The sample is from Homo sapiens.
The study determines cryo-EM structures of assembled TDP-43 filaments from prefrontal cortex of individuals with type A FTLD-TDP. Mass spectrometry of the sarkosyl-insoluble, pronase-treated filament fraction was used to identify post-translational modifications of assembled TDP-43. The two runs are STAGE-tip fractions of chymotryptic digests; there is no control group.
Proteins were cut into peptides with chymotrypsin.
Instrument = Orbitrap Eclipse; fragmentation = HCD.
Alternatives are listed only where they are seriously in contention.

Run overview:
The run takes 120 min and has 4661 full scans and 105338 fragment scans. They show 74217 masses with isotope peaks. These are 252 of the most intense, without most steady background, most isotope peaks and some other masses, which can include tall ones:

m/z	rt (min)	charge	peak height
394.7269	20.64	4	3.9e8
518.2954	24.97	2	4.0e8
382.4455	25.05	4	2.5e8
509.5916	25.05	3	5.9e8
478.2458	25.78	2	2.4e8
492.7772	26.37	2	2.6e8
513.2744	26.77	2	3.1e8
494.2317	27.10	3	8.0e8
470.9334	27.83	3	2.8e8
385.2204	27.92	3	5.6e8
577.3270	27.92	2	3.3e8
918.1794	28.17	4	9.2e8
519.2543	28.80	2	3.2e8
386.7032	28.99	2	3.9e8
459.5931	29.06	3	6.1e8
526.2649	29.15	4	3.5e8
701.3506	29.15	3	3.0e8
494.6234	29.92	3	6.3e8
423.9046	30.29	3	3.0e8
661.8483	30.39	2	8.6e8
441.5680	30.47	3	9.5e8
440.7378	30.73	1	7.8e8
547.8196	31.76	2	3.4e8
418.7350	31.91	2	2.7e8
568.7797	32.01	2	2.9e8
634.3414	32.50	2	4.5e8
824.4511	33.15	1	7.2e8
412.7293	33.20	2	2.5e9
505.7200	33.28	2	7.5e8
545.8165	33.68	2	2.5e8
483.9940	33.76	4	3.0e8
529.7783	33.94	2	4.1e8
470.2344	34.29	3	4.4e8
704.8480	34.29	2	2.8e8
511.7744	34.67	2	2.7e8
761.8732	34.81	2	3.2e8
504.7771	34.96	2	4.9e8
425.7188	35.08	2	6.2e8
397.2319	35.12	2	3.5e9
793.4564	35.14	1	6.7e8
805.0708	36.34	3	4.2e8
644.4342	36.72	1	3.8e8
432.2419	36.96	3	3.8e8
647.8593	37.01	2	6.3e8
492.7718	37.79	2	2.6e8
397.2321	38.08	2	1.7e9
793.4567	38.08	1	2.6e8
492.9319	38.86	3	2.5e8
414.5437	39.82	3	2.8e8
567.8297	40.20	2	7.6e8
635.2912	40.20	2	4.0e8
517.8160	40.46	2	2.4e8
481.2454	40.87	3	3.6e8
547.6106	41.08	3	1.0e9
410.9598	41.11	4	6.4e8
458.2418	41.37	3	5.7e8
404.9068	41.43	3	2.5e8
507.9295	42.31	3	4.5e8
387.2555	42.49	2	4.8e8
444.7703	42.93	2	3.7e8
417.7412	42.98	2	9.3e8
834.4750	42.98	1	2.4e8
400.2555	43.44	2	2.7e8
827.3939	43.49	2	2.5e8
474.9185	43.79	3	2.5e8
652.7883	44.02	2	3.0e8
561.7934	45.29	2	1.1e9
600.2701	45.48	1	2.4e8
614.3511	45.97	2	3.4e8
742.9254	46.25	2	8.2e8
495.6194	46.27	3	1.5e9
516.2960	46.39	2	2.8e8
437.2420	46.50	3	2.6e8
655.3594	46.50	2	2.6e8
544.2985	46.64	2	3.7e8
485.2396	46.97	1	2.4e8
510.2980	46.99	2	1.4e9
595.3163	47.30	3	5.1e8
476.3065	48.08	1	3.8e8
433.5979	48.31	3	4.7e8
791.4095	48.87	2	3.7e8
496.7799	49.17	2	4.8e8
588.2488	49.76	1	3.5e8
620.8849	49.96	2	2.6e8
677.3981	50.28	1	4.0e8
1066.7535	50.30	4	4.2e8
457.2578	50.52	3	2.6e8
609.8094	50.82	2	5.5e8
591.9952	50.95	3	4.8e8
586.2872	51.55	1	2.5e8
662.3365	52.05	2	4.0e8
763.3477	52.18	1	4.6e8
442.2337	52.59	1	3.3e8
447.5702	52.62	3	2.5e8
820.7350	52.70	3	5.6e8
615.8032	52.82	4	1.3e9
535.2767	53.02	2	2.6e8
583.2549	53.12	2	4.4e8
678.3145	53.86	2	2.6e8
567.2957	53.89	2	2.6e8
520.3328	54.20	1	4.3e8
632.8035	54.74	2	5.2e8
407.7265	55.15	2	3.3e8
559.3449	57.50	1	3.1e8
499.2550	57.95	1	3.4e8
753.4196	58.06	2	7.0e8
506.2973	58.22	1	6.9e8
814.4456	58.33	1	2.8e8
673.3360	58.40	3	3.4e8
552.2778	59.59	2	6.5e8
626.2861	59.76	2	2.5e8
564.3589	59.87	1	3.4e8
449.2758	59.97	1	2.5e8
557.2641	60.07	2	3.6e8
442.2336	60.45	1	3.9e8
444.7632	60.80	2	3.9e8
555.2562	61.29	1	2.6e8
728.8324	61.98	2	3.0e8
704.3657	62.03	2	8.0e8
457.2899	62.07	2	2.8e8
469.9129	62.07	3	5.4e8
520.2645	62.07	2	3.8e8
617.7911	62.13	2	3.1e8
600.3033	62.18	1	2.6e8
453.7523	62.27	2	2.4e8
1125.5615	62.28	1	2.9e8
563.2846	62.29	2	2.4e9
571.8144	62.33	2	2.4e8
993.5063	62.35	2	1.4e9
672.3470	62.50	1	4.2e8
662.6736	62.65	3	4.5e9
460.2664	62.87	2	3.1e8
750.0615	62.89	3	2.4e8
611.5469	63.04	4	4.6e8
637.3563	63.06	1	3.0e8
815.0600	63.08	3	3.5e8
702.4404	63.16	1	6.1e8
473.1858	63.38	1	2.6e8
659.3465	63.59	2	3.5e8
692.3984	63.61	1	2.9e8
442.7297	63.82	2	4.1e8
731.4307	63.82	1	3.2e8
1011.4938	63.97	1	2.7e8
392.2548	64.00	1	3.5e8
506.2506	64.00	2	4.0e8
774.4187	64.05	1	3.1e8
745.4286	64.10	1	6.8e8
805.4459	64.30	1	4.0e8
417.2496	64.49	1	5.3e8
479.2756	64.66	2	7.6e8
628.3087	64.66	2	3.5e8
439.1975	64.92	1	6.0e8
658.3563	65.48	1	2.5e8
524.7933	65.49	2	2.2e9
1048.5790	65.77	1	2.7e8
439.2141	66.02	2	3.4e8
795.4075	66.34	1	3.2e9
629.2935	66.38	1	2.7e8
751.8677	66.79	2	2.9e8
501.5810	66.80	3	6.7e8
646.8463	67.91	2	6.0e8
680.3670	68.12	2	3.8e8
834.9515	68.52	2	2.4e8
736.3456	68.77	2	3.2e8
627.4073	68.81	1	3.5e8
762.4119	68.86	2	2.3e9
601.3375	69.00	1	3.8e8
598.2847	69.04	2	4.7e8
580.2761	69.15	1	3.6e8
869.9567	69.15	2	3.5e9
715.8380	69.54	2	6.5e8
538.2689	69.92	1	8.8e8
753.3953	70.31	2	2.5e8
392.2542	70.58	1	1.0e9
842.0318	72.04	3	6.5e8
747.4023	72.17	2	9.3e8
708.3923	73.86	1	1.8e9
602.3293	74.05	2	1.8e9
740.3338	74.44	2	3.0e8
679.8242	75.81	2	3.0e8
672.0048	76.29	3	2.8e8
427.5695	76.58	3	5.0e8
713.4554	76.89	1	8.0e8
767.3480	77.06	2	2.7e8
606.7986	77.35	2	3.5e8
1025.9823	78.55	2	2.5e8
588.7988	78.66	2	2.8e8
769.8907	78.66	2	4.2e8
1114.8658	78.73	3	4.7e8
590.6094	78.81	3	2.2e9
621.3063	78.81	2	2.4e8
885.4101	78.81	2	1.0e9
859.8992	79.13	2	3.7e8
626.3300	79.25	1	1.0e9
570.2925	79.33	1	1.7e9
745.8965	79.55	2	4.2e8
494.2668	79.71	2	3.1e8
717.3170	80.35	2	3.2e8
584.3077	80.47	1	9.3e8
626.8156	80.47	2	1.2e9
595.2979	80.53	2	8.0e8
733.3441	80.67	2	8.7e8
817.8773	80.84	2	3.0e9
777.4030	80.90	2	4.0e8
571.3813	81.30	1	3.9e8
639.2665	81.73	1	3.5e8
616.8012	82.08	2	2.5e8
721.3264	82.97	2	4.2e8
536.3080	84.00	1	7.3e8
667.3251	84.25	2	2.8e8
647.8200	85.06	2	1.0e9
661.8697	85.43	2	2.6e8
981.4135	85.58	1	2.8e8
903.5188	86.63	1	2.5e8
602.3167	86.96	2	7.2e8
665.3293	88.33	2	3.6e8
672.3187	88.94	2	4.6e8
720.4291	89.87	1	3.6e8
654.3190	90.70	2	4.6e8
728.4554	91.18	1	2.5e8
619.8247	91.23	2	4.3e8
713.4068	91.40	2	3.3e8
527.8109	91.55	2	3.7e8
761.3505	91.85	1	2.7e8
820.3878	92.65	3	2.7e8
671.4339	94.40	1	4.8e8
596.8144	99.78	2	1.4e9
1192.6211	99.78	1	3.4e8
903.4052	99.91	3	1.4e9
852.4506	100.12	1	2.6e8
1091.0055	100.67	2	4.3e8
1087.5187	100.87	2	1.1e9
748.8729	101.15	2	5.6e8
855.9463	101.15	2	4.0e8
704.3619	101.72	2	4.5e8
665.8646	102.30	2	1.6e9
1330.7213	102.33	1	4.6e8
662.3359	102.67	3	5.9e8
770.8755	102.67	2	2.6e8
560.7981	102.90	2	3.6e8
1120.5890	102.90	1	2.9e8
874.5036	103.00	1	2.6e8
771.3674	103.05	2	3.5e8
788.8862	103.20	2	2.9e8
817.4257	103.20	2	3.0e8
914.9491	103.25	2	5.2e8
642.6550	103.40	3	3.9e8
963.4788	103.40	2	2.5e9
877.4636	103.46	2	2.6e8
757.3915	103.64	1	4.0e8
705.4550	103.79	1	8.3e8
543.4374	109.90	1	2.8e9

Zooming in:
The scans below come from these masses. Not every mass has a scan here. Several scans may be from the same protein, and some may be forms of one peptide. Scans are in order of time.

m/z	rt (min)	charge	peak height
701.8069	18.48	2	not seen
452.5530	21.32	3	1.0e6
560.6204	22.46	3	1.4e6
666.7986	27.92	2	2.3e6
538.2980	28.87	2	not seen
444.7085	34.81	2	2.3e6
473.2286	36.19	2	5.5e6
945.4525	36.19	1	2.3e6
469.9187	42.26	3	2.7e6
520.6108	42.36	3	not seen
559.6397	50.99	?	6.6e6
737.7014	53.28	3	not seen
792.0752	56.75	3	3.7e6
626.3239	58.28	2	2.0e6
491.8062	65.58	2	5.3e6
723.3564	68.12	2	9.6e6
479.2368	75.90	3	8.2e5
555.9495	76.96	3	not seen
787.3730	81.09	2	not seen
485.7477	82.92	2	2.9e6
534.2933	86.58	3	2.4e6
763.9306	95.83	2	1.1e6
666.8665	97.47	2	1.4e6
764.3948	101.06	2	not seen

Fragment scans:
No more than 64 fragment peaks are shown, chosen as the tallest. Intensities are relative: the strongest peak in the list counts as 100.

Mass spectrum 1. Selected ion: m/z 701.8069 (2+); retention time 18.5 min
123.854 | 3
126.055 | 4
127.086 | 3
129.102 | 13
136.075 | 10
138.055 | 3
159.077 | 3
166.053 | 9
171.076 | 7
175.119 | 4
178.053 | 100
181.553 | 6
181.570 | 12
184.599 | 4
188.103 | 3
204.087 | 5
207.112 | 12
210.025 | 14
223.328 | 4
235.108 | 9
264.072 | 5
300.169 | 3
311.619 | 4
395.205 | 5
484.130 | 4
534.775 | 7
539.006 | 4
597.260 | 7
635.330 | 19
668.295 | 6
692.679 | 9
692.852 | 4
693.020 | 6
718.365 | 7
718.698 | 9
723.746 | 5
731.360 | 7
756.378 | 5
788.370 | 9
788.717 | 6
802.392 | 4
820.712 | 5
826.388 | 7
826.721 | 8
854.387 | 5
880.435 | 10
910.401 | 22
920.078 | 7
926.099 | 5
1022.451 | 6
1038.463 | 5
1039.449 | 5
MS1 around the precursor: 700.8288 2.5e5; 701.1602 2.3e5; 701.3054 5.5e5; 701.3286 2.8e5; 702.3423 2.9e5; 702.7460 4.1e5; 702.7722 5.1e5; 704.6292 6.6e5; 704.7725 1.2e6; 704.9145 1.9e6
Ranked matches:
#1 YAEQGGQASDRGY selected as M+1 - 98%
From: Alanine--tRNA ligase, mitochondrial (AARS2, Q5JTZ9)
Fragment matches: 910.401 [y9] | 207.112 [a2] | 136.075 [imm(Y)] | 235.108 [b2] | 597.260 [y5] | 668.295 [y6] | 395.205 [y3] | 1038.463 [y10]

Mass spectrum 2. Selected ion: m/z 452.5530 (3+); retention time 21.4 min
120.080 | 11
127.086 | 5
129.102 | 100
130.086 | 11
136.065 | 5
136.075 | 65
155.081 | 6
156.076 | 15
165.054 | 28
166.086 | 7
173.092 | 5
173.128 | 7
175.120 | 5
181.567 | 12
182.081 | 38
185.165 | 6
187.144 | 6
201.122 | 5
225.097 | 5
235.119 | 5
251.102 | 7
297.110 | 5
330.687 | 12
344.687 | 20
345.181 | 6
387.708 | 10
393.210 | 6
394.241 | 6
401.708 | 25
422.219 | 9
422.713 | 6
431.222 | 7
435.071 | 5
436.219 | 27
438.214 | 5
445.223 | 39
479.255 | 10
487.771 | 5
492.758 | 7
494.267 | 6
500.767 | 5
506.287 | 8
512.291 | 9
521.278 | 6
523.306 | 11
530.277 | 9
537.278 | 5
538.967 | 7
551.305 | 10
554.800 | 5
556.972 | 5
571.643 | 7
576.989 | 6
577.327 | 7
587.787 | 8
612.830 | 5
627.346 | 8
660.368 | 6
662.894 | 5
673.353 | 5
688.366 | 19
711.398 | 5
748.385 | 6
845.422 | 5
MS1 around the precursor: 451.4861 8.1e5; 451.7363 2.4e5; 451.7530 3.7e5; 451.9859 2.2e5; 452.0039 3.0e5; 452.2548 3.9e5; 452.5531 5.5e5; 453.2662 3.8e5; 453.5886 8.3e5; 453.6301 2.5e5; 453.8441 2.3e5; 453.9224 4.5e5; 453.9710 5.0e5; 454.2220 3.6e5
Ranked matches:
#1 SHRGIHNSIGDY - 99%
From: Desmoplakin (DSP, P15924)
Fragment matches: 136.075 [imm(Y)] | 445.223 [b8++] | 182.081 [y1] | 436.219 [b8-H2O++] | 401.708 [b7++] | 344.687 [b6++] | 688.366 [b6] | 523.306 [a5] | 551.305 [b5] | 530.277 [b10++] | 587.787 [b11++] | 492.758 [b9-H2O++] | 521.278 [b10-H2O++] | 660.368 [a6] | 225.097 [b2] | 297.110 [y2] | 438.214 [b4]

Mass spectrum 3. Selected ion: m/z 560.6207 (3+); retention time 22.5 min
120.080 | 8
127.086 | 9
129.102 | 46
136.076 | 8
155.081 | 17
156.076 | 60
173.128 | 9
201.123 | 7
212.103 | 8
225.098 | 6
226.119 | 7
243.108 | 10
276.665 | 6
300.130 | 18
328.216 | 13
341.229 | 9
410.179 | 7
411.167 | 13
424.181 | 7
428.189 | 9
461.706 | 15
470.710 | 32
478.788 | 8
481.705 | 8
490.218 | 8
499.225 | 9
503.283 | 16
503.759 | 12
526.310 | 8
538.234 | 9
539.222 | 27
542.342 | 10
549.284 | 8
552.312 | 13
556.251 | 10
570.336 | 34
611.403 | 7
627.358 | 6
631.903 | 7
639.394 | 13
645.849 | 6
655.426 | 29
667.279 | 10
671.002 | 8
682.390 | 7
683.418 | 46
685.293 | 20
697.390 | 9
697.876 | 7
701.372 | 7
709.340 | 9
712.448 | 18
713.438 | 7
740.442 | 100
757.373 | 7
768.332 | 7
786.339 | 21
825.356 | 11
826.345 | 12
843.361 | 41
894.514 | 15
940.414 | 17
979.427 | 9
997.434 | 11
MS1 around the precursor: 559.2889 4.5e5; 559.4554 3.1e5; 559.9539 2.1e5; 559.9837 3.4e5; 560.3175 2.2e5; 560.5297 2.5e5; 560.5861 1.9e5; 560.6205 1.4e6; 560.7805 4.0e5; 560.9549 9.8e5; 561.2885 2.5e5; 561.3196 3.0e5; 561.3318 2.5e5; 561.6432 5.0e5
Ranked matches:
#1 ALRQTLGPGTEQQGSH - 99%
From: Alanine--tRNA ligase, mitochondrial (AARS2, Q5JTZ9)
Fragment matches: 740.442 [b7] | 156.076 [y1] | 683.418 [b6] | 843.361 [y8] | 570.336 [b5] | 470.710 [y9++] | 655.426 [a6] | 539.222 [y5-NH3] | 786.339 [y7] | 685.293 [y6] | 712.448 [a7] | 300.130 [y3] | 155.081 [int GP] | 940.414 [y9] | 461.706 [y9-H2O++] | 894.514 [b9] | 411.167 [y4-NH3] | 997.434 [y10] | 825.356 [y8-H2O] | 556.251 [y5] | 667.279 [y6-H2O] | 243.108 [y2] | 542.342 [a5] | 538.234 [y5-H2O] | 127.086 [int GP-CO] | 979.427 [y10-H2O] | 428.189 [y4] | 341.229 [b3] | 499.225 [y10++] | 490.218 [y10-H2O++] | 212.103 [int GPG] | 410.179 [y4-H2O] | 768.332 [y7-H2O] | 276.665 [b5-H2O++] | 225.098 [y2-H2O]

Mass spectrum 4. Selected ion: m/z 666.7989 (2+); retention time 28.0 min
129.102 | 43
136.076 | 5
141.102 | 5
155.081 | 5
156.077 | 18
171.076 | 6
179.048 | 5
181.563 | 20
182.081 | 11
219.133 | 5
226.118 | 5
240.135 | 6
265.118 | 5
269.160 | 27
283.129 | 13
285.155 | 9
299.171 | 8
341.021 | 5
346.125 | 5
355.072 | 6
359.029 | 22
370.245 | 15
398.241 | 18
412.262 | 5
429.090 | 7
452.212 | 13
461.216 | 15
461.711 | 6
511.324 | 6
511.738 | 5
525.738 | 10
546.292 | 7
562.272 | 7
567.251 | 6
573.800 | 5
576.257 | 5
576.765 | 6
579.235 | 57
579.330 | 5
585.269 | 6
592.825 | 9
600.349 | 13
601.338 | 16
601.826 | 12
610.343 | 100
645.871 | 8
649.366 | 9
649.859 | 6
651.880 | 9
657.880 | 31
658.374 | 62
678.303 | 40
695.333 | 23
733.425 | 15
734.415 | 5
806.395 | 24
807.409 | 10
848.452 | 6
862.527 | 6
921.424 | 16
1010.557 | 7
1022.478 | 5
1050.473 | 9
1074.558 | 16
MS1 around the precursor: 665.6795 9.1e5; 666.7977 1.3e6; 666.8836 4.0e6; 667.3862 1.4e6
Ranked matches:
#1 RFC[Carbamidomethyl]DVKDETY - 99%
From: Serine protease 23 (PRSS23, O95084)
Fragment matches: 579.235 [b4] | 678.303 [b5] | 806.395 [b6] | 921.424 [b7] | 461.216 [b7++] | 283.129 [y2] | 452.212 [b7-H2O++] | 182.081 [y1] | 525.738 [b8++] | 1050.473 [b8] | 567.251 [b9-H2O++] | 346.125 [int DET] | 1022.478 [a8] | 136.076 [imm(Y)] | 576.257 [b9++] | 265.118 [y2-H2O]

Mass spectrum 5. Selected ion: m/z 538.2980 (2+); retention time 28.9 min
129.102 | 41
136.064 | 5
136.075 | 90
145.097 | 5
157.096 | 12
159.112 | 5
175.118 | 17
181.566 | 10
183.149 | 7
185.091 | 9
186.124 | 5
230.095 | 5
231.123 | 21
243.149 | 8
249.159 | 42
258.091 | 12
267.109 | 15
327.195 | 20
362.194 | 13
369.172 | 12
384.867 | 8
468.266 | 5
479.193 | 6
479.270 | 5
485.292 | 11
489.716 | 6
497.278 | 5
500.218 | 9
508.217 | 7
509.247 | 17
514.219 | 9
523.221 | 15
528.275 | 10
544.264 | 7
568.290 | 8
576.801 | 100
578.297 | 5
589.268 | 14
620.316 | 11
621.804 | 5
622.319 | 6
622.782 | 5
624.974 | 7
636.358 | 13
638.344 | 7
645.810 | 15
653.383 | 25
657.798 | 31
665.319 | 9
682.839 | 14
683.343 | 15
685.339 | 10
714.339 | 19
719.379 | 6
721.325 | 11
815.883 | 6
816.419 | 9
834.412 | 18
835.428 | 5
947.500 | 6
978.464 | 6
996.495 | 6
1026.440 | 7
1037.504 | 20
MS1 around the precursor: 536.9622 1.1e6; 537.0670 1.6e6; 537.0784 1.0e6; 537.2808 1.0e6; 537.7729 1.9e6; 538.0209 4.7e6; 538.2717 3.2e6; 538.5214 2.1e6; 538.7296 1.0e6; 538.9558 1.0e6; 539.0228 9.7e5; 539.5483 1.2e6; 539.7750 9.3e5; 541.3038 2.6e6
Ranked matches:
#1 KIDVPANRY - 90%
From: Phenylalanine--tRNA ligase beta subunit (FARSB, Q9NSD9)
Fragment matches: 136.075 [imm(Y)] | 834.412 [y7] | 620.316 [y5] | 947.500 [y8] | 719.379 [y6]

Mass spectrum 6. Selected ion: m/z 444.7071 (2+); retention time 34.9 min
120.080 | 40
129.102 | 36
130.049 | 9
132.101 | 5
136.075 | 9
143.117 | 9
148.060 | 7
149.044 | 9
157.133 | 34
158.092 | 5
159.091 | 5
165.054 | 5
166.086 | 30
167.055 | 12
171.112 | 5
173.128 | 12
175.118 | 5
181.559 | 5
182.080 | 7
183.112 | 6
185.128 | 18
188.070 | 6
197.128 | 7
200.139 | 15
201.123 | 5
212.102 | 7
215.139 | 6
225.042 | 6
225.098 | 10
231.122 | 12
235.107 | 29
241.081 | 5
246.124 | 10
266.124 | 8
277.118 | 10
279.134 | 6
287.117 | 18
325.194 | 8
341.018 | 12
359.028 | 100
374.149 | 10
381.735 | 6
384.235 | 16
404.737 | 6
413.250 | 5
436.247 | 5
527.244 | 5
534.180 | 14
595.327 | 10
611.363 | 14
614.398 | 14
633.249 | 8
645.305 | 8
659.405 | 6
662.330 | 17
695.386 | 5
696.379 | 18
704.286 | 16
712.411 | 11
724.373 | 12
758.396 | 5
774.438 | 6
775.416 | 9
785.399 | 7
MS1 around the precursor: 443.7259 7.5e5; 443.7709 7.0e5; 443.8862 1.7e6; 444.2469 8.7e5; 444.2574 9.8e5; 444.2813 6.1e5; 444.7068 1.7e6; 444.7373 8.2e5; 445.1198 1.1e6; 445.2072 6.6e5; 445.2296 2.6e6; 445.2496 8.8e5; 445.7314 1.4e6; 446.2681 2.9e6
Ranked matches:
#1 ALAVC[Carbamidomethyl]SHM - 90%
From: Alanine--tRNA ligase, mitochondrial (AARS2, Q5JTZ9)
Fragment matches: 157.133 [a2] | 287.117 [y2] | 185.128 [b2] | 704.286 [y6] | 534.180 [y4] | 374.149 [y3] | 633.249 [y5]

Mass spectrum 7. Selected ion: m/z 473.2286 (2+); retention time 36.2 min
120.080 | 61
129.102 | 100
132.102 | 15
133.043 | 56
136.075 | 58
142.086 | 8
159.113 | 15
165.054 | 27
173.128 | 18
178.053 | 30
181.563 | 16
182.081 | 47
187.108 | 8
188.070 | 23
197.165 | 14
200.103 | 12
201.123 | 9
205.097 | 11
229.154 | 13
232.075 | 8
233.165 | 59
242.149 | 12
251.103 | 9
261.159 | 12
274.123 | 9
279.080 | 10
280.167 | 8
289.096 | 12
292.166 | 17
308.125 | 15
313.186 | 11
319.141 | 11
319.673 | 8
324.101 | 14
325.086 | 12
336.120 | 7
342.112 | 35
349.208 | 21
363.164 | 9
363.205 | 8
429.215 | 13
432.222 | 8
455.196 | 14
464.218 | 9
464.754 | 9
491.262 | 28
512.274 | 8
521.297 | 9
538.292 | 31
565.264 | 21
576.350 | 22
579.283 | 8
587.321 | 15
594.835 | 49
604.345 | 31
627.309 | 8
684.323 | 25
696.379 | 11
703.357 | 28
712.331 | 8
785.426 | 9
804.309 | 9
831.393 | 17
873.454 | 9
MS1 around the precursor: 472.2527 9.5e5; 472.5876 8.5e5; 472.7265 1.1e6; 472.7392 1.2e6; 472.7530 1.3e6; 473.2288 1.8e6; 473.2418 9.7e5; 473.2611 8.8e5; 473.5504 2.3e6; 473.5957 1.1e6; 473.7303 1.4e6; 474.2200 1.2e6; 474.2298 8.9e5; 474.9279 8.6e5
Ranked matches:
#1 KYAQIC[Carbamidomethyl]Y - 95%
From: Serine protease 23 (PRSS23, O95084)
Fragment matches: 136.075 [imm(Y)] | 133.043 [imm(C(cam))] | 182.081 [y1] | 342.112 [y2] | 604.345 [b5] | 491.262 [b4] | 576.350 [a5] | 292.166 [b2] | 587.321 [b5-NH3] | 324.101 [y2-H2O] | 455.196 [y3] | 313.186 [int AQI] | 363.164 [int YAQ] | 363.205 [b3]

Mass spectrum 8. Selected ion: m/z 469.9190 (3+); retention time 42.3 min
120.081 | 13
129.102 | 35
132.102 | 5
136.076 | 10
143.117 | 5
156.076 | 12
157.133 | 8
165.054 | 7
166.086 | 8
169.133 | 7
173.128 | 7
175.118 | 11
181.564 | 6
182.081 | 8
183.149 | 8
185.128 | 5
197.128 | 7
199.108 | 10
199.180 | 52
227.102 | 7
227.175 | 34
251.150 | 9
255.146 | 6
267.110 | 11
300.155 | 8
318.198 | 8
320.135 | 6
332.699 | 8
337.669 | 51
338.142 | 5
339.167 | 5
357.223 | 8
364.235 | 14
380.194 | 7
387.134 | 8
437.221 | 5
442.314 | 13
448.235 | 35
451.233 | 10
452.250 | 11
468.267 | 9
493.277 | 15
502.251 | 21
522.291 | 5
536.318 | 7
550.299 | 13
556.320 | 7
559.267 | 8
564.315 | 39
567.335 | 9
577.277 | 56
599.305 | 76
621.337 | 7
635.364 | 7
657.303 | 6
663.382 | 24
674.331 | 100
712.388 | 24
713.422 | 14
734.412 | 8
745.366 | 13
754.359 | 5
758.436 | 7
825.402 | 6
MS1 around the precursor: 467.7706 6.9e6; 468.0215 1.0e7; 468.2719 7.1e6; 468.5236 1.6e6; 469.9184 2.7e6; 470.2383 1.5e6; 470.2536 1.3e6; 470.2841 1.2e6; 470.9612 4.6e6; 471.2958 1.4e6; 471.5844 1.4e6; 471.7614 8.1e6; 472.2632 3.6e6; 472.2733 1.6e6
Ranked matches:
#1 ILHEAVAPEC[Carbamidomethyl]LR - 99%
From: Alanine--tRNA ligase, mitochondrial (AARS2, Q5JTZ9)
Fragment matches: 674.331 [y5] | 577.277 [y4] | 199.180 [a2] | 337.669 [y5++] | 564.315 [b5] | 448.235 [y3] | 227.175 [b2] | 663.382 [b6] | 493.277 [b4] | 364.235 [b3] | 745.366 [y6] | 267.110 [int HE] | 175.118 [y1] | 451.233 [int LHEA] | 199.108 [int PE-CO] | 251.150 [int LH] | 300.155 [int EAV] | 734.412 [b7] | 387.134 [int PEC[Carbamidomethyl]] | 559.267 [y4-H2O] | 227.102 [int PE] | 380.194 [int LHE] | 536.318 [a5] | 657.303 [y5-NH3]

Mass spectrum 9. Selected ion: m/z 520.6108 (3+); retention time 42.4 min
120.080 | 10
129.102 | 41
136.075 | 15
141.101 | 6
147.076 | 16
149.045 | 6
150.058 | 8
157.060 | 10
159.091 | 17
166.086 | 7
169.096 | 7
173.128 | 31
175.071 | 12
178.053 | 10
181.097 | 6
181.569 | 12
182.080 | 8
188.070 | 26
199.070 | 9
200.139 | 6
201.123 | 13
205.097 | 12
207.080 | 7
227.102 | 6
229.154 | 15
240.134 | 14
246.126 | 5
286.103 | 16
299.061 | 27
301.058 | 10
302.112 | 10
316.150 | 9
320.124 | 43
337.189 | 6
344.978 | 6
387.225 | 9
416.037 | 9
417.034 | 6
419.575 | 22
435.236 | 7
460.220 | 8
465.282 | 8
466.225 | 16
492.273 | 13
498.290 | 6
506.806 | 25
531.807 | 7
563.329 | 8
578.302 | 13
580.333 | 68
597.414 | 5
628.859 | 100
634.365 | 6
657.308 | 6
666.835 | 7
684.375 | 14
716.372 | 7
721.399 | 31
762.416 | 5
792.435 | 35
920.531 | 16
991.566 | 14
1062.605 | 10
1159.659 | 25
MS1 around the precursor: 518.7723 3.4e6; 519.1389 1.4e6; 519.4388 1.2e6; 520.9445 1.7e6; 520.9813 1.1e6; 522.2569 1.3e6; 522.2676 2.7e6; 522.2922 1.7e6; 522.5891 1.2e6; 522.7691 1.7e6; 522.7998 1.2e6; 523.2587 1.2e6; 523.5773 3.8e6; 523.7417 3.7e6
Ranked matches:
#1 SSEPPAAKASAVRAAF - 99%
From: Alanine--tRNA ligase, mitochondrial (AARS2, Q5JTZ9)
Fragment matches: 628.859 [y13++] | 580.333 [y12++] | 792.435 [y8] | 721.399 [y7] | 1159.659 [y12] | 419.575 [y13+++] | 286.103 [b3-H2O] | 920.531 [y9] | 147.076 [a2] | 240.134 [int PAA] | 991.566 [y10] | 684.375 [y14-H2O++] | 175.071 [b2] | 157.060 [b2-H2O] | 120.080 [imm(F)] | 1062.605 [y11] | 465.282 [int PPAAK] | 563.329 [y5] | 166.086 [y1] | 531.807 [y11++] | 169.096 [int PA] | 200.139 [int AK] | 634.365 [y6] | 227.102 [int EP] | 337.189 [int PPAA] | 141.101 [int PA-CO]

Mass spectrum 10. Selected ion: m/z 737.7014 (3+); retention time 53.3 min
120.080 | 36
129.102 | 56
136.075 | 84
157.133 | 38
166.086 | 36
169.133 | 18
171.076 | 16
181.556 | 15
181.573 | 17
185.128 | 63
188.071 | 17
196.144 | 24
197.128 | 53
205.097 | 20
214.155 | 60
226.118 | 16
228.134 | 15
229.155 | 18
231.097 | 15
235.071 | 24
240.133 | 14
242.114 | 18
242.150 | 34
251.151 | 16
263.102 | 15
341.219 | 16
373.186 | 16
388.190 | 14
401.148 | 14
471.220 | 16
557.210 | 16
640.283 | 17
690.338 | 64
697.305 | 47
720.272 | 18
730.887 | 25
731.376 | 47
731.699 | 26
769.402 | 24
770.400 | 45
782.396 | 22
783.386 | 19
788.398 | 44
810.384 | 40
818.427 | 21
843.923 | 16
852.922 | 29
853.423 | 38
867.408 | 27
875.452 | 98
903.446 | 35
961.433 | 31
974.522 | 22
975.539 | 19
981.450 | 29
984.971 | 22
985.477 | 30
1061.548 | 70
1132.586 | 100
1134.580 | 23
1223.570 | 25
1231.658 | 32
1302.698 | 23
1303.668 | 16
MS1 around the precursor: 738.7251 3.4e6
Ranked matches:
#1 QLYTEDGTAVASVGKGQRC[Carbamidomethyl]GL selected as M+1 - 99%
From: Alanine--tRNA ligase, mitochondrial (AARS2, Q5JTZ9)
Fragment matches: 1132.586 [y11] | 875.452 [y8] | 136.075 [imm(Y)] | 1061.548 [y10] | 690.338 [y6] | 214.155 [a2] | 788.398 [y16++] | 853.423 [b17++] | 903.446 [y18++] | 242.150 [b2] | 1231.658 [y12] | 961.433 [b9-H2O] | 985.477 [y19++ isotope] | 852.922 [y17++] | 731.699 [p-NH3+++] | 730.887 [y15++] | 1302.698 [y13] | 974.522 [y9] | 984.971 [y19++] | 818.427 [y7] | 843.923 [y17-H2O++] | 231.097 [int TE] | 388.190 [b3-NH3]

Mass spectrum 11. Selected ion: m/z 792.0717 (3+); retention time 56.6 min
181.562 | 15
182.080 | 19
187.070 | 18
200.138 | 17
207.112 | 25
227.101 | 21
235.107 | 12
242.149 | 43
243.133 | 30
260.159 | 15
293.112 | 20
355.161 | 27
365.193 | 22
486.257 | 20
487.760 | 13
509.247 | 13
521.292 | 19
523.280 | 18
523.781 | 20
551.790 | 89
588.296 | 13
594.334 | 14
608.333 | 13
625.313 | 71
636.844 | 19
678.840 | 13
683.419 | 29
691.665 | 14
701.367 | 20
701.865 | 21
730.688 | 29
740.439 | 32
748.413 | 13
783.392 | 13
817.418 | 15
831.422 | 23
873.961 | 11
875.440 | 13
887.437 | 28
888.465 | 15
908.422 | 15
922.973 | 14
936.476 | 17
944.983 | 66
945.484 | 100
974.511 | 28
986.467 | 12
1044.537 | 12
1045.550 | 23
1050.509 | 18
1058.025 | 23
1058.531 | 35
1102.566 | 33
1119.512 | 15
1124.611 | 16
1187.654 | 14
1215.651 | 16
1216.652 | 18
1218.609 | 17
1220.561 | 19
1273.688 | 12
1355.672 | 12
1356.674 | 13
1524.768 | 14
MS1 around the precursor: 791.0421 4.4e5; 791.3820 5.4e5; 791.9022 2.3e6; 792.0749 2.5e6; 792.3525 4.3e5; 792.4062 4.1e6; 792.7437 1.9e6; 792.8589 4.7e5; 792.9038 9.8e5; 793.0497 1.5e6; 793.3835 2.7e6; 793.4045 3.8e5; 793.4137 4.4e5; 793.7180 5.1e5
Ranked matches:
#1 ALRQTLGPGTEQQGSHLNPEQL - 90%
From: Alanine--tRNA ligase, mitochondrial (AARS2, Q5JTZ9)
Fragment matches: 945.484 [b18++ isotope] | 944.983 [b18++] | 242.149 [y2-H2O] | 1058.531 [b20++ isotope] | 740.439 [b7] | 243.133 [y2-NH3] | 683.419 [b6] | 831.422 [b16++] | 1058.025 [b20++] | 486.257 [y4] | 936.476 [b18-NH3++] | 1124.611 [b11] | 260.159 [y2] | 1524.768 [b15]

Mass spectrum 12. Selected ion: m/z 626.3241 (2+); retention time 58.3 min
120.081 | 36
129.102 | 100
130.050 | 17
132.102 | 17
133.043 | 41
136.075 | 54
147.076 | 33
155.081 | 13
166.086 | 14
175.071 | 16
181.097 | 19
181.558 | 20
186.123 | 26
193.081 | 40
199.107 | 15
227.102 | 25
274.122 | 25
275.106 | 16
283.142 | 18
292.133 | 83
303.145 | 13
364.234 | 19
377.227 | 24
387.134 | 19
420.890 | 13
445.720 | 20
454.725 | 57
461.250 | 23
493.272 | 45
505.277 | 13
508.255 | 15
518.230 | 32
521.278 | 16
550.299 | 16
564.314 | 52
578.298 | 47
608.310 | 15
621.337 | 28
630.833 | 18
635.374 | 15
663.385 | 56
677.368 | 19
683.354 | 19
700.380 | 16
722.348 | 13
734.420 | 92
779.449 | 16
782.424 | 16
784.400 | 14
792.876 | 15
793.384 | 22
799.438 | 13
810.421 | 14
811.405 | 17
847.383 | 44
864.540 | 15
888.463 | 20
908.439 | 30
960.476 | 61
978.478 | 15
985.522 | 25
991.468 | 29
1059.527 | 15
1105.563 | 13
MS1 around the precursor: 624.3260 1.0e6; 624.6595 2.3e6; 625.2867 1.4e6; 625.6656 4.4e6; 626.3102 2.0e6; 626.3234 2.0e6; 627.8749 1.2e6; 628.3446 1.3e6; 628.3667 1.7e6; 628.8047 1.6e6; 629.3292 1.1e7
Against scan 8, the neutral mass is about 156.10 Da lighter. Shared peaks include that scan's b3, b4, b5, b6 and b7. Moved by the same mass: that scan's y3 to 292.133 (y2 here), y5 to 518.230 (y4 here).
Ranked matches:
#1 ILHEAVAPEC[Carbamidomethyl]L - 99%
From: Alanine--tRNA ligase, mitochondrial (AARS2, Q5JTZ9)
Fragment matches: 734.420 [b7] | 292.133 [y2] | 663.385 [b6] | 564.314 [b5] | 493.272 [b4] | 133.043 [imm(C(cam))] | 518.230 [y4] | 274.122 [y2-H2O] | 364.234 [b3] | 387.134 [int PEC[Carbamidomethyl]] | 132.102 [y1]

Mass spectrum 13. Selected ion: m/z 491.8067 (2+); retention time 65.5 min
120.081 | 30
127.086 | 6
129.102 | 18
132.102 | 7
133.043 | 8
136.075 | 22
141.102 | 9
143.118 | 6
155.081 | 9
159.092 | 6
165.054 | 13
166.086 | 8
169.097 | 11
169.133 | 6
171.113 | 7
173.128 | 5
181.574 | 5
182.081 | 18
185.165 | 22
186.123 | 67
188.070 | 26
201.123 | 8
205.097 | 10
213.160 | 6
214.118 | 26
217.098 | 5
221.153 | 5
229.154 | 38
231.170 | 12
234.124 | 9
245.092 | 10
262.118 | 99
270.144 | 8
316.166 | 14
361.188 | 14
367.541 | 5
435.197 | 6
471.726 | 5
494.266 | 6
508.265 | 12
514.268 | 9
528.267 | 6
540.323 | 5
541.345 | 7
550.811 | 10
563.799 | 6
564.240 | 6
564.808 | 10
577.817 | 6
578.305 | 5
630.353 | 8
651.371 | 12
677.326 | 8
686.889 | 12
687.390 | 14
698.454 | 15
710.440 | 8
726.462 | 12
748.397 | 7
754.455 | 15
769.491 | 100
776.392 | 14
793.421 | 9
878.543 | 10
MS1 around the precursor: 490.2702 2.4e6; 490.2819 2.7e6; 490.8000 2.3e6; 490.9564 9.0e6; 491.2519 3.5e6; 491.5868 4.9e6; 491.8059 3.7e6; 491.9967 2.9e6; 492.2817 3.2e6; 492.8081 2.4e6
Ranked matches:
#1 NVAVRITPL - 99%
From: Serine protease 23 (PRSS23, O95084) (or a close relative)
Fragment matches: 769.491 [y7] | 186.123 [a2] | 229.154 [y2] | 214.118 [b2] | 698.454 [y6] | 754.455 [b7] | 726.462 [a7] | 132.102 [y1] | 540.323 [b5]

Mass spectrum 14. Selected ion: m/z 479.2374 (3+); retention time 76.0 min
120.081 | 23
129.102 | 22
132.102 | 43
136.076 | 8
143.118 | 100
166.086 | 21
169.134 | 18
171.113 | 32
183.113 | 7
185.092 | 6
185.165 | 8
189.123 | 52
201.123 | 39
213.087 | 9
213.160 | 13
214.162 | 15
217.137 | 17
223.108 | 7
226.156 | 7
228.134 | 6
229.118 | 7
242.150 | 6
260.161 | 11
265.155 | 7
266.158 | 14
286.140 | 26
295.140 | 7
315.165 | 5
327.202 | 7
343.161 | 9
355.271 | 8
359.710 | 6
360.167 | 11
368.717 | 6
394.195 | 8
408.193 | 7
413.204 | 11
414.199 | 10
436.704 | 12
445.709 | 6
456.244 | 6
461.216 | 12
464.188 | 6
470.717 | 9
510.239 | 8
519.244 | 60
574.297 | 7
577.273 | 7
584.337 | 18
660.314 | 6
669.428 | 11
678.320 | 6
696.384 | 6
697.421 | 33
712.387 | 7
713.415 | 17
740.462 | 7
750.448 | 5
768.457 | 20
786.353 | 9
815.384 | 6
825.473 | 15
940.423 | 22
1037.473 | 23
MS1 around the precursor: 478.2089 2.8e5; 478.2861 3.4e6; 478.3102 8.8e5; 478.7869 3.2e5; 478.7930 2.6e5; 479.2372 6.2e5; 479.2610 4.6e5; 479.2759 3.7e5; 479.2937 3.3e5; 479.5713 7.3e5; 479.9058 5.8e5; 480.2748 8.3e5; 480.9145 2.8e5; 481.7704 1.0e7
Ranked matches:
#1 GLDLPDGGHLTHGF - 99%
From: Serine hydroxymethyltransferase, cytosolic (SHMT1, P34896)
Fragment matches: 143.118 [a2] | 519.244 [y10++] | 171.113 [b2] | 286.140 [b3] | 1037.473 [y10] | 120.081 [imm(F)] | 940.423 [y9] | 166.086 [y1] | 461.216 [y4] | 360.167 [y3] | 413.204 [y8++] | 470.717 [y9++] | 510.239 [y10-H2O++] | 577.273 [int PDGGHL] | 223.108 [y2] | 574.297 [y5] | 464.188 [int PDGGH]

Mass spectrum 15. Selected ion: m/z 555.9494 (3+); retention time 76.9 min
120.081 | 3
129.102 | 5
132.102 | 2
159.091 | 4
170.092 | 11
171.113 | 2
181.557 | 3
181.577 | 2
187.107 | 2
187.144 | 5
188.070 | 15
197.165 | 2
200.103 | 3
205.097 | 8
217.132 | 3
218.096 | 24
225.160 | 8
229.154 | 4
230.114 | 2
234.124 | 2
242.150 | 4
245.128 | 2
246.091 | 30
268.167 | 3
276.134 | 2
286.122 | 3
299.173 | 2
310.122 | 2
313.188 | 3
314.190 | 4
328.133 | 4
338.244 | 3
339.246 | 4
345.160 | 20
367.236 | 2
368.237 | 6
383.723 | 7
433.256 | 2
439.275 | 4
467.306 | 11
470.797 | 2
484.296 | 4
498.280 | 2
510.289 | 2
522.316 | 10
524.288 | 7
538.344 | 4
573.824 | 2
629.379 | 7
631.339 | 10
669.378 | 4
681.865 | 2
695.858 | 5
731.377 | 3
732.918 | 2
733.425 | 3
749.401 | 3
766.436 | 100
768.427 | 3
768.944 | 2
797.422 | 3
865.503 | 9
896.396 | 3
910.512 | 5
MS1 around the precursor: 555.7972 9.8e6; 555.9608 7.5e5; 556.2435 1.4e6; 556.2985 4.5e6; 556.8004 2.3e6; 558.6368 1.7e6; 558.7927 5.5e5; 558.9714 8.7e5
Ranked matches:
#1 RLGDQVQLHVDEAW - 90%
From: Alanine--tRNA ligase, mitochondrial (AARS2, Q5JTZ9)
Fragment matches: 631.339 [b11++] | 205.097 [y1] | 524.288 [b9++] | 910.512 [b8] | 695.858 [b12++] | 669.378 [b6] | 159.091 [imm(W)] | 797.422 [b7] | 731.377 [b13++] | 573.824 [b10++] | 276.134 [y2]

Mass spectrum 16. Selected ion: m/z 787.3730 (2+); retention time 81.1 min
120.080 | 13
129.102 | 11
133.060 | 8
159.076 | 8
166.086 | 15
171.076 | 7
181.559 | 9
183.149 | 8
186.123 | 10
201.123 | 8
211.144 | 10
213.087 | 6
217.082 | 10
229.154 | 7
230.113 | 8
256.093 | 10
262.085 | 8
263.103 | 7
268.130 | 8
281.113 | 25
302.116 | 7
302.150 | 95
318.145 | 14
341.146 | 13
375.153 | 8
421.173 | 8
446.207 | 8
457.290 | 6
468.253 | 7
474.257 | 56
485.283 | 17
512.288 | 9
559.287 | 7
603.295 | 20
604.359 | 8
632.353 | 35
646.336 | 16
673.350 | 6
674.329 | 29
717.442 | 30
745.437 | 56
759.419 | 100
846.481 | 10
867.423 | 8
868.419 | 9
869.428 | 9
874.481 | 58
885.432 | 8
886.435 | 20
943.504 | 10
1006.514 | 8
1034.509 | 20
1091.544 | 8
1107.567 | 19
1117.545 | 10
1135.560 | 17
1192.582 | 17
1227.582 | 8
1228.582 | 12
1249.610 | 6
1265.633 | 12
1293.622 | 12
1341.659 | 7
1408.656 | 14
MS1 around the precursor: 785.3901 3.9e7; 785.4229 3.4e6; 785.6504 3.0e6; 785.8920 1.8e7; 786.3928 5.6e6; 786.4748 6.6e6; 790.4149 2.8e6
Ranked matches:
#1 TRNIFIEC[Carbamidomethyl]TGTDF - 99%
From: Phenylalanine--tRNA ligase beta subunit (FARSB, Q9NSD9)
Fragment matches: 874.481 [b7] | 745.437 [b6] | 632.353 [b5] | 717.442 [a6] | 281.113 [y2] | 1034.509 [b8] | 1107.567 [a9] | 1192.582 [b10] | 485.283 [b4] | 1135.560 [b9] | 166.086 [y1] | 1408.656 [b12] | 120.080 [imm(F)] | 1265.633 [a11] | 1293.622 [b11] | 846.481 [a7] | 1117.545 [b9-H2O] | 1006.514 [a8] | 604.359 [a5] | 375.153 [int TGTD] | 421.173 [y4-H2O] | 263.103 [y2-H2O] | 468.253 [b4-NH3] | 457.290 [a4]

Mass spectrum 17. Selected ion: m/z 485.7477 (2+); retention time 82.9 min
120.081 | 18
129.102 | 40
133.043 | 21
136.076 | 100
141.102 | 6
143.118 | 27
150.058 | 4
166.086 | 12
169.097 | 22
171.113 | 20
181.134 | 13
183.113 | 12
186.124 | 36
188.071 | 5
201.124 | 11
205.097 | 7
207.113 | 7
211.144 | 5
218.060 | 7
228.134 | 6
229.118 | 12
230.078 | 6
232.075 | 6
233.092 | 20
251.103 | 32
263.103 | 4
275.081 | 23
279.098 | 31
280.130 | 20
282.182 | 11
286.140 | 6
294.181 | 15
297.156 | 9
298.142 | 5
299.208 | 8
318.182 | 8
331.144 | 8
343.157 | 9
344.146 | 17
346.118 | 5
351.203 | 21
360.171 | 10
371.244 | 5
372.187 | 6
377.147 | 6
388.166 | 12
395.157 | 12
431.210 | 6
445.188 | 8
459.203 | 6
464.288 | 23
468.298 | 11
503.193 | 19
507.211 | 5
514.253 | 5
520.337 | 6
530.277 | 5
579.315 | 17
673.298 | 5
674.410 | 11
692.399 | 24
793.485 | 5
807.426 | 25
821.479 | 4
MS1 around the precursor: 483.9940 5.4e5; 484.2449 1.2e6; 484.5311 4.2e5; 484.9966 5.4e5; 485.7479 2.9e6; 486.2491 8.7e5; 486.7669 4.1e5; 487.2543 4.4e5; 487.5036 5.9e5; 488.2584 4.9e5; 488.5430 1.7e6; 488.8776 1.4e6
Ranked matches:
#1 YDLDLGKF - 99%
From: Desmoplakin (DSP, P15924)
Fragment matches: 136.076 [imm(Y)] | 251.103 [a2] | 279.098 [b2] | 807.426 [y7] | 692.399 [y6] | 464.288 [y4] | 351.203 [y3] | 120.081 [imm(F)] | 579.315 [y5] | 344.146 [int DLD] | 294.181 [y2] | 166.086 [y1] | 299.208 [int LGK] | 286.140 [int DLG] | 507.211 [b4]

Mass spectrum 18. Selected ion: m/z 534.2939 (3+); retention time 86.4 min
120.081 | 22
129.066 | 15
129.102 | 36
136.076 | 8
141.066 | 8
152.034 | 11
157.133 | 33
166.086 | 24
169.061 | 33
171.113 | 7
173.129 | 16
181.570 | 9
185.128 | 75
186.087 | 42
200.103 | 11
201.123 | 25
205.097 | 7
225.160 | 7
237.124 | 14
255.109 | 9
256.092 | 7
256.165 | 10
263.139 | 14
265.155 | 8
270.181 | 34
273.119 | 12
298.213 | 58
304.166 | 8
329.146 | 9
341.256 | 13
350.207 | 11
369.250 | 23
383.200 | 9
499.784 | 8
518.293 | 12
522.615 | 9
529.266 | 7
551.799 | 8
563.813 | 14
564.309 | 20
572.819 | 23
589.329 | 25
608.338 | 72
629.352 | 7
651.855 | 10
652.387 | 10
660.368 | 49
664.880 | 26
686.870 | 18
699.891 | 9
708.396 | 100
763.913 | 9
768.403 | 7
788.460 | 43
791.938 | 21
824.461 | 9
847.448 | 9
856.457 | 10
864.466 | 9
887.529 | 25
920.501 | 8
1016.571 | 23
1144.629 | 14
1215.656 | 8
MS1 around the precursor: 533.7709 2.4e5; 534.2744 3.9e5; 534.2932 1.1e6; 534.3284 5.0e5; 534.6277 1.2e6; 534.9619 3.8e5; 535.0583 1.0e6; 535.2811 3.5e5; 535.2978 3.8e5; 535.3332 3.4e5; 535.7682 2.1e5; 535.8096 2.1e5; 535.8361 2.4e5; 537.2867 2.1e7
Ranked matches:
#1 GQSLAQEVKAATERL - 99%
From: Alanine--tRNA ligase, mitochondrial (AARS2, Q5JTZ9)
Fragment matches: 708.396 [y13++] | 185.128 [int LA] | 608.338 [y11++] | 660.368 [y6] | 788.460 [y7] | 186.087 [b2] | 157.133 [int LA-CO] | 169.061 [b2-NH3] | 664.880 [y12++] | 887.529 [y8] | 589.329 [y5] | 201.123 [int SL] | 572.819 [y10++] | 1016.571 [y9] | 564.309 [y10-NH3++] | 173.129 [int SL-CO] | 1144.629 [y10] | 563.813 [y10-H2O++] | 518.293 [y4] | 273.119 [b3] | 200.103 [int AQ] | 763.913 [y14-NH3++] | 255.109 [b3-H2O] | 329.146 [int AQE] | 499.784 [y9-H2O++] | 256.092 [b3-NH3]

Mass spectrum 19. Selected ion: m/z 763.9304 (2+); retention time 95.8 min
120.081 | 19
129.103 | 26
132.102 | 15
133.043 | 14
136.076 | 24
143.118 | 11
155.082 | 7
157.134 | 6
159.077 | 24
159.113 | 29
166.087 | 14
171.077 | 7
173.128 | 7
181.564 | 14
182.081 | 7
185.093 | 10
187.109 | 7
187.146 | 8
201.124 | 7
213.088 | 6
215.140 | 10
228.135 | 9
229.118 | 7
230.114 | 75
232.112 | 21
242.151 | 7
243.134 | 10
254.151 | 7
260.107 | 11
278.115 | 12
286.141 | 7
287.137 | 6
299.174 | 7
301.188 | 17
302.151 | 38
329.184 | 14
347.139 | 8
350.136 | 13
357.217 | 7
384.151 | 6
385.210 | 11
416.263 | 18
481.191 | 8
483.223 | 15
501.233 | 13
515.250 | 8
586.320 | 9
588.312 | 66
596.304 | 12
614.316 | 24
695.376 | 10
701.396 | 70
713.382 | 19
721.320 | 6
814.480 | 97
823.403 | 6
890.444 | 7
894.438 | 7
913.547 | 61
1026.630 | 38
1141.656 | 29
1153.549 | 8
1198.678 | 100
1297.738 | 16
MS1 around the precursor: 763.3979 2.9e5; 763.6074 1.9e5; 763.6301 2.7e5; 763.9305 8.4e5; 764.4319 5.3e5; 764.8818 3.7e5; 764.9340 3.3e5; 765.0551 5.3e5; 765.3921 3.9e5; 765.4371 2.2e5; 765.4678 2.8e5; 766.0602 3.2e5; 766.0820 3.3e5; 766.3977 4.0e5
Ranked matches:
#1 TGAVGDLVIIGDRQL - 99%
From: Alanine--tRNA ligase, mitochondrial (AARS2, Q5JTZ9)
Fragment matches: 1198.678 [y11] | 814.480 [y7] | 230.114 [b3] | 701.396 [y6] | 588.312 [y5] | 913.547 [y8] | 1026.630 [y9] | 1141.656 [y10] | 614.316 [b7] | 159.077 [b2] | 713.382 [b8] | 416.263 [y3] | 301.188 [a4] | 1297.738 [y12] | 132.102 [y1] | 483.223 [b6-H2O] | 329.184 [b4] | 501.233 [b6] | 596.304 [b7-H2O] | 385.210 [int VGDL] | 695.376 [b8-H2O] | 243.134 [y2-NH3] | 586.320 [a7] | 228.135 [int GAV] | 286.141 [int GDL] | 201.124 [int DL-CO] | 242.151 [y2-H2O] | 229.118 [int DL]

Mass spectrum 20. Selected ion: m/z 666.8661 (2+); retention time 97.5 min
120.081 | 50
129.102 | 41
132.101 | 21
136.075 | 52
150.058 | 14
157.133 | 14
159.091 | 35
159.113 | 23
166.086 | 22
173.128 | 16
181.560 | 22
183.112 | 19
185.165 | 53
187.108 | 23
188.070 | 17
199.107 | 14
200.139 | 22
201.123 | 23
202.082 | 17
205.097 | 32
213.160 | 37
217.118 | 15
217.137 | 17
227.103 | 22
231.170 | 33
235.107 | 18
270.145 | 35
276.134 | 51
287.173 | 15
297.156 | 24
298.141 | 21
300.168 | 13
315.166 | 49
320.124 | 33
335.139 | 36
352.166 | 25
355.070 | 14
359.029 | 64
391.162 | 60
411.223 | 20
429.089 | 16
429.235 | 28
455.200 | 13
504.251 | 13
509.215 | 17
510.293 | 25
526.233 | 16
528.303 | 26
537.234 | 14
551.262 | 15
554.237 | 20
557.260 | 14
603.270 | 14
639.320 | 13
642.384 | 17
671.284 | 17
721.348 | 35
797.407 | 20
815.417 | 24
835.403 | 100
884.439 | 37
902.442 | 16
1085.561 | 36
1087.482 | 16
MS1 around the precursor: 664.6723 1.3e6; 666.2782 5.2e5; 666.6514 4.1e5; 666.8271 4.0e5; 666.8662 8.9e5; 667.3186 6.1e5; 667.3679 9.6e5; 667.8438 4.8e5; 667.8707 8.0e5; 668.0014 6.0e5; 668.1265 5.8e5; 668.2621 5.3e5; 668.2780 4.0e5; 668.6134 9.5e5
Ranked matches:
#1 IVDTVSAESLSVL - 99%
From: Alanine--tRNA ligase, mitochondrial (AARS2, Q5JTZ9)
Fragment matches: 185.165 [a2] | 884.439 [b9-H2O] | 213.160 [b2] | 231.170 [y2] | 429.235 [b4] | 528.303 [b5] | 510.293 [b5-H2O] | 815.417 [b8] | 132.101 [y1] | 411.223 [b4-H2O] | 797.407 [b8-H2O] | 902.442 [b9]

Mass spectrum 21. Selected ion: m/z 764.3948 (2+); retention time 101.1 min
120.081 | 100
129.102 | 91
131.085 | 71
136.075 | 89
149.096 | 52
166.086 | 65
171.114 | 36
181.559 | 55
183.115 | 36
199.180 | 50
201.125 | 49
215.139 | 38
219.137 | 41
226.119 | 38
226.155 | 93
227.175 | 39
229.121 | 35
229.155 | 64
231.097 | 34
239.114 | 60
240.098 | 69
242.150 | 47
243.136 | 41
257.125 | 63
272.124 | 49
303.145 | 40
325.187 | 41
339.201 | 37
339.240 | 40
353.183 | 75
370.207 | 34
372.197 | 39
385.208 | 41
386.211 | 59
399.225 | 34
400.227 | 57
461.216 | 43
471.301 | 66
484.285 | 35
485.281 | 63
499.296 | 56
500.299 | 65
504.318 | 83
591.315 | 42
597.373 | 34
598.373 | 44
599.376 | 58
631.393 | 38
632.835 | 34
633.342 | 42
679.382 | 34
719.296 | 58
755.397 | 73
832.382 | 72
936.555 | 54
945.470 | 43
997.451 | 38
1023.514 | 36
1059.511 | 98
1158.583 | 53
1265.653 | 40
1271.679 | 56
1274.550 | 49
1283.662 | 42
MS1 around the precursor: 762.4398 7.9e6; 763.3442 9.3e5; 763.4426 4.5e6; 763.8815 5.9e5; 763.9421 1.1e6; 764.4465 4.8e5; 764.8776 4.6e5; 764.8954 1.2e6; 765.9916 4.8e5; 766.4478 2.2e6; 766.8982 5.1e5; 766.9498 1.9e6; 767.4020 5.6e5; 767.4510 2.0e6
Ranked matches:
#1 QQIVNLIEETGHF - 99%
From: Protein AF-9 (MLLT3, P42568) (or a close relative)
Fragment matches: 120.081 [imm(F)] | 1059.511 [y9] | 353.183 [b3-NH3] | 755.397 [p-H2O++] | 832.382 [y7] | 240.098 [b2-NH3] | 166.086 [y1] | 257.125 [b2] | 239.114 [b2-H2O] | 719.296 [y6] | 1271.679 [y11] | 1158.583 [y10] | 945.470 [y8] | 461.216 [y4] | 303.145 [y2] | 679.382 [b6-NH3] | 370.207 [b3]

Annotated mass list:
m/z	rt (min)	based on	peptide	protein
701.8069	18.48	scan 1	YAEQGGQASDRGY selected as M+1	AARS2
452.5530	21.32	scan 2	SHRGIHNSIGDY	DSP
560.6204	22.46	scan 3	ALRQTLGPGTEQQGSH	AARS2
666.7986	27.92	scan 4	RFC[Carbamidomethyl]DVKDETY	PRSS23
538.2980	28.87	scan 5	KIDVPANRY	FARSB
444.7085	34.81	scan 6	ALAVC[Carbamidomethyl]SHM	AARS2
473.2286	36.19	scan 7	KYAQIC[Carbamidomethyl]Y	PRSS23
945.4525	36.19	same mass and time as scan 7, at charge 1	KYAQIC[Carbamidomethyl]Y	PRSS23
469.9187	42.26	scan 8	ILHEAVAPEC[Carbamidomethyl]LR	AARS2
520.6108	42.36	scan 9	SSEPPAAKASAVRAAF	AARS2
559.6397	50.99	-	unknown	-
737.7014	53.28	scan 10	QLYTEDGTAVASVGKGQRC[Carbamidomethyl]GL selected as M+1	AARS2
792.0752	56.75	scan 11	ALRQTLGPGTEQQGSHLNPEQL	AARS2
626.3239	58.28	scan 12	ILHEAVAPEC[Carbamidomethyl]L	AARS2
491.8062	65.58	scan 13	NVAVRITPL	PRSS23 (or a close relative)
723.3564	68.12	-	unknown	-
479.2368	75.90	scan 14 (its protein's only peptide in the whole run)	GLDLPDGGHLTHGF	SHMT1 (rests on one peptide)
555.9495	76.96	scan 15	RLGDQVQLHVDEAW	AARS2
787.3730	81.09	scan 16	TRNIFIEC[Carbamidomethyl]TGTDF	FARSB
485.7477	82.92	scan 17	YDLDLGKF	DSP
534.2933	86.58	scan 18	GQSLAQEVKAATERL	AARS2
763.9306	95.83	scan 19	TGAVGDLVIIGDRQL	AARS2
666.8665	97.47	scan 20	IVDTVSAESLSVL	AARS2
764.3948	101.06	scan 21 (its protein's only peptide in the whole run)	QQIVNLIEETGHF	MLLT3 (or a close relative) (rests on one peptide)

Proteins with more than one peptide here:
- Scans 1, 3, 6, 8, 9, 10, 11, 12, 15, 18, 19 and 20: 12 peptides of Alanine--tRNA ligase, mitochondrial (AARS2, Q5JTZ9). These scans cover residues 31-46, 537-557, 565-577, 600-624, 641-662, 757-771, 793-807, 884-896 and 943-950 of its 985 residues.
- Scans 2 and 17: 2 peptides of Desmoplakin (DSP, P15924). These scans cover residues 220-231 and 849-856 of its 2871 residues.
- Scans 4, 7 and 13: 3 peptides of Serine protease 23 (PRSS23, O95084). These scans cover residues 293-302 and 356-371 of its 383 residues. 1 of the peptides could also come from a close relative.
- Scans 5 and 16: 2 peptides of Phenylalanine--tRNA ligase beta subunit (FARSB, Q9NSD9). These scans cover residues 64-72 and 248-260 of its 589 residues.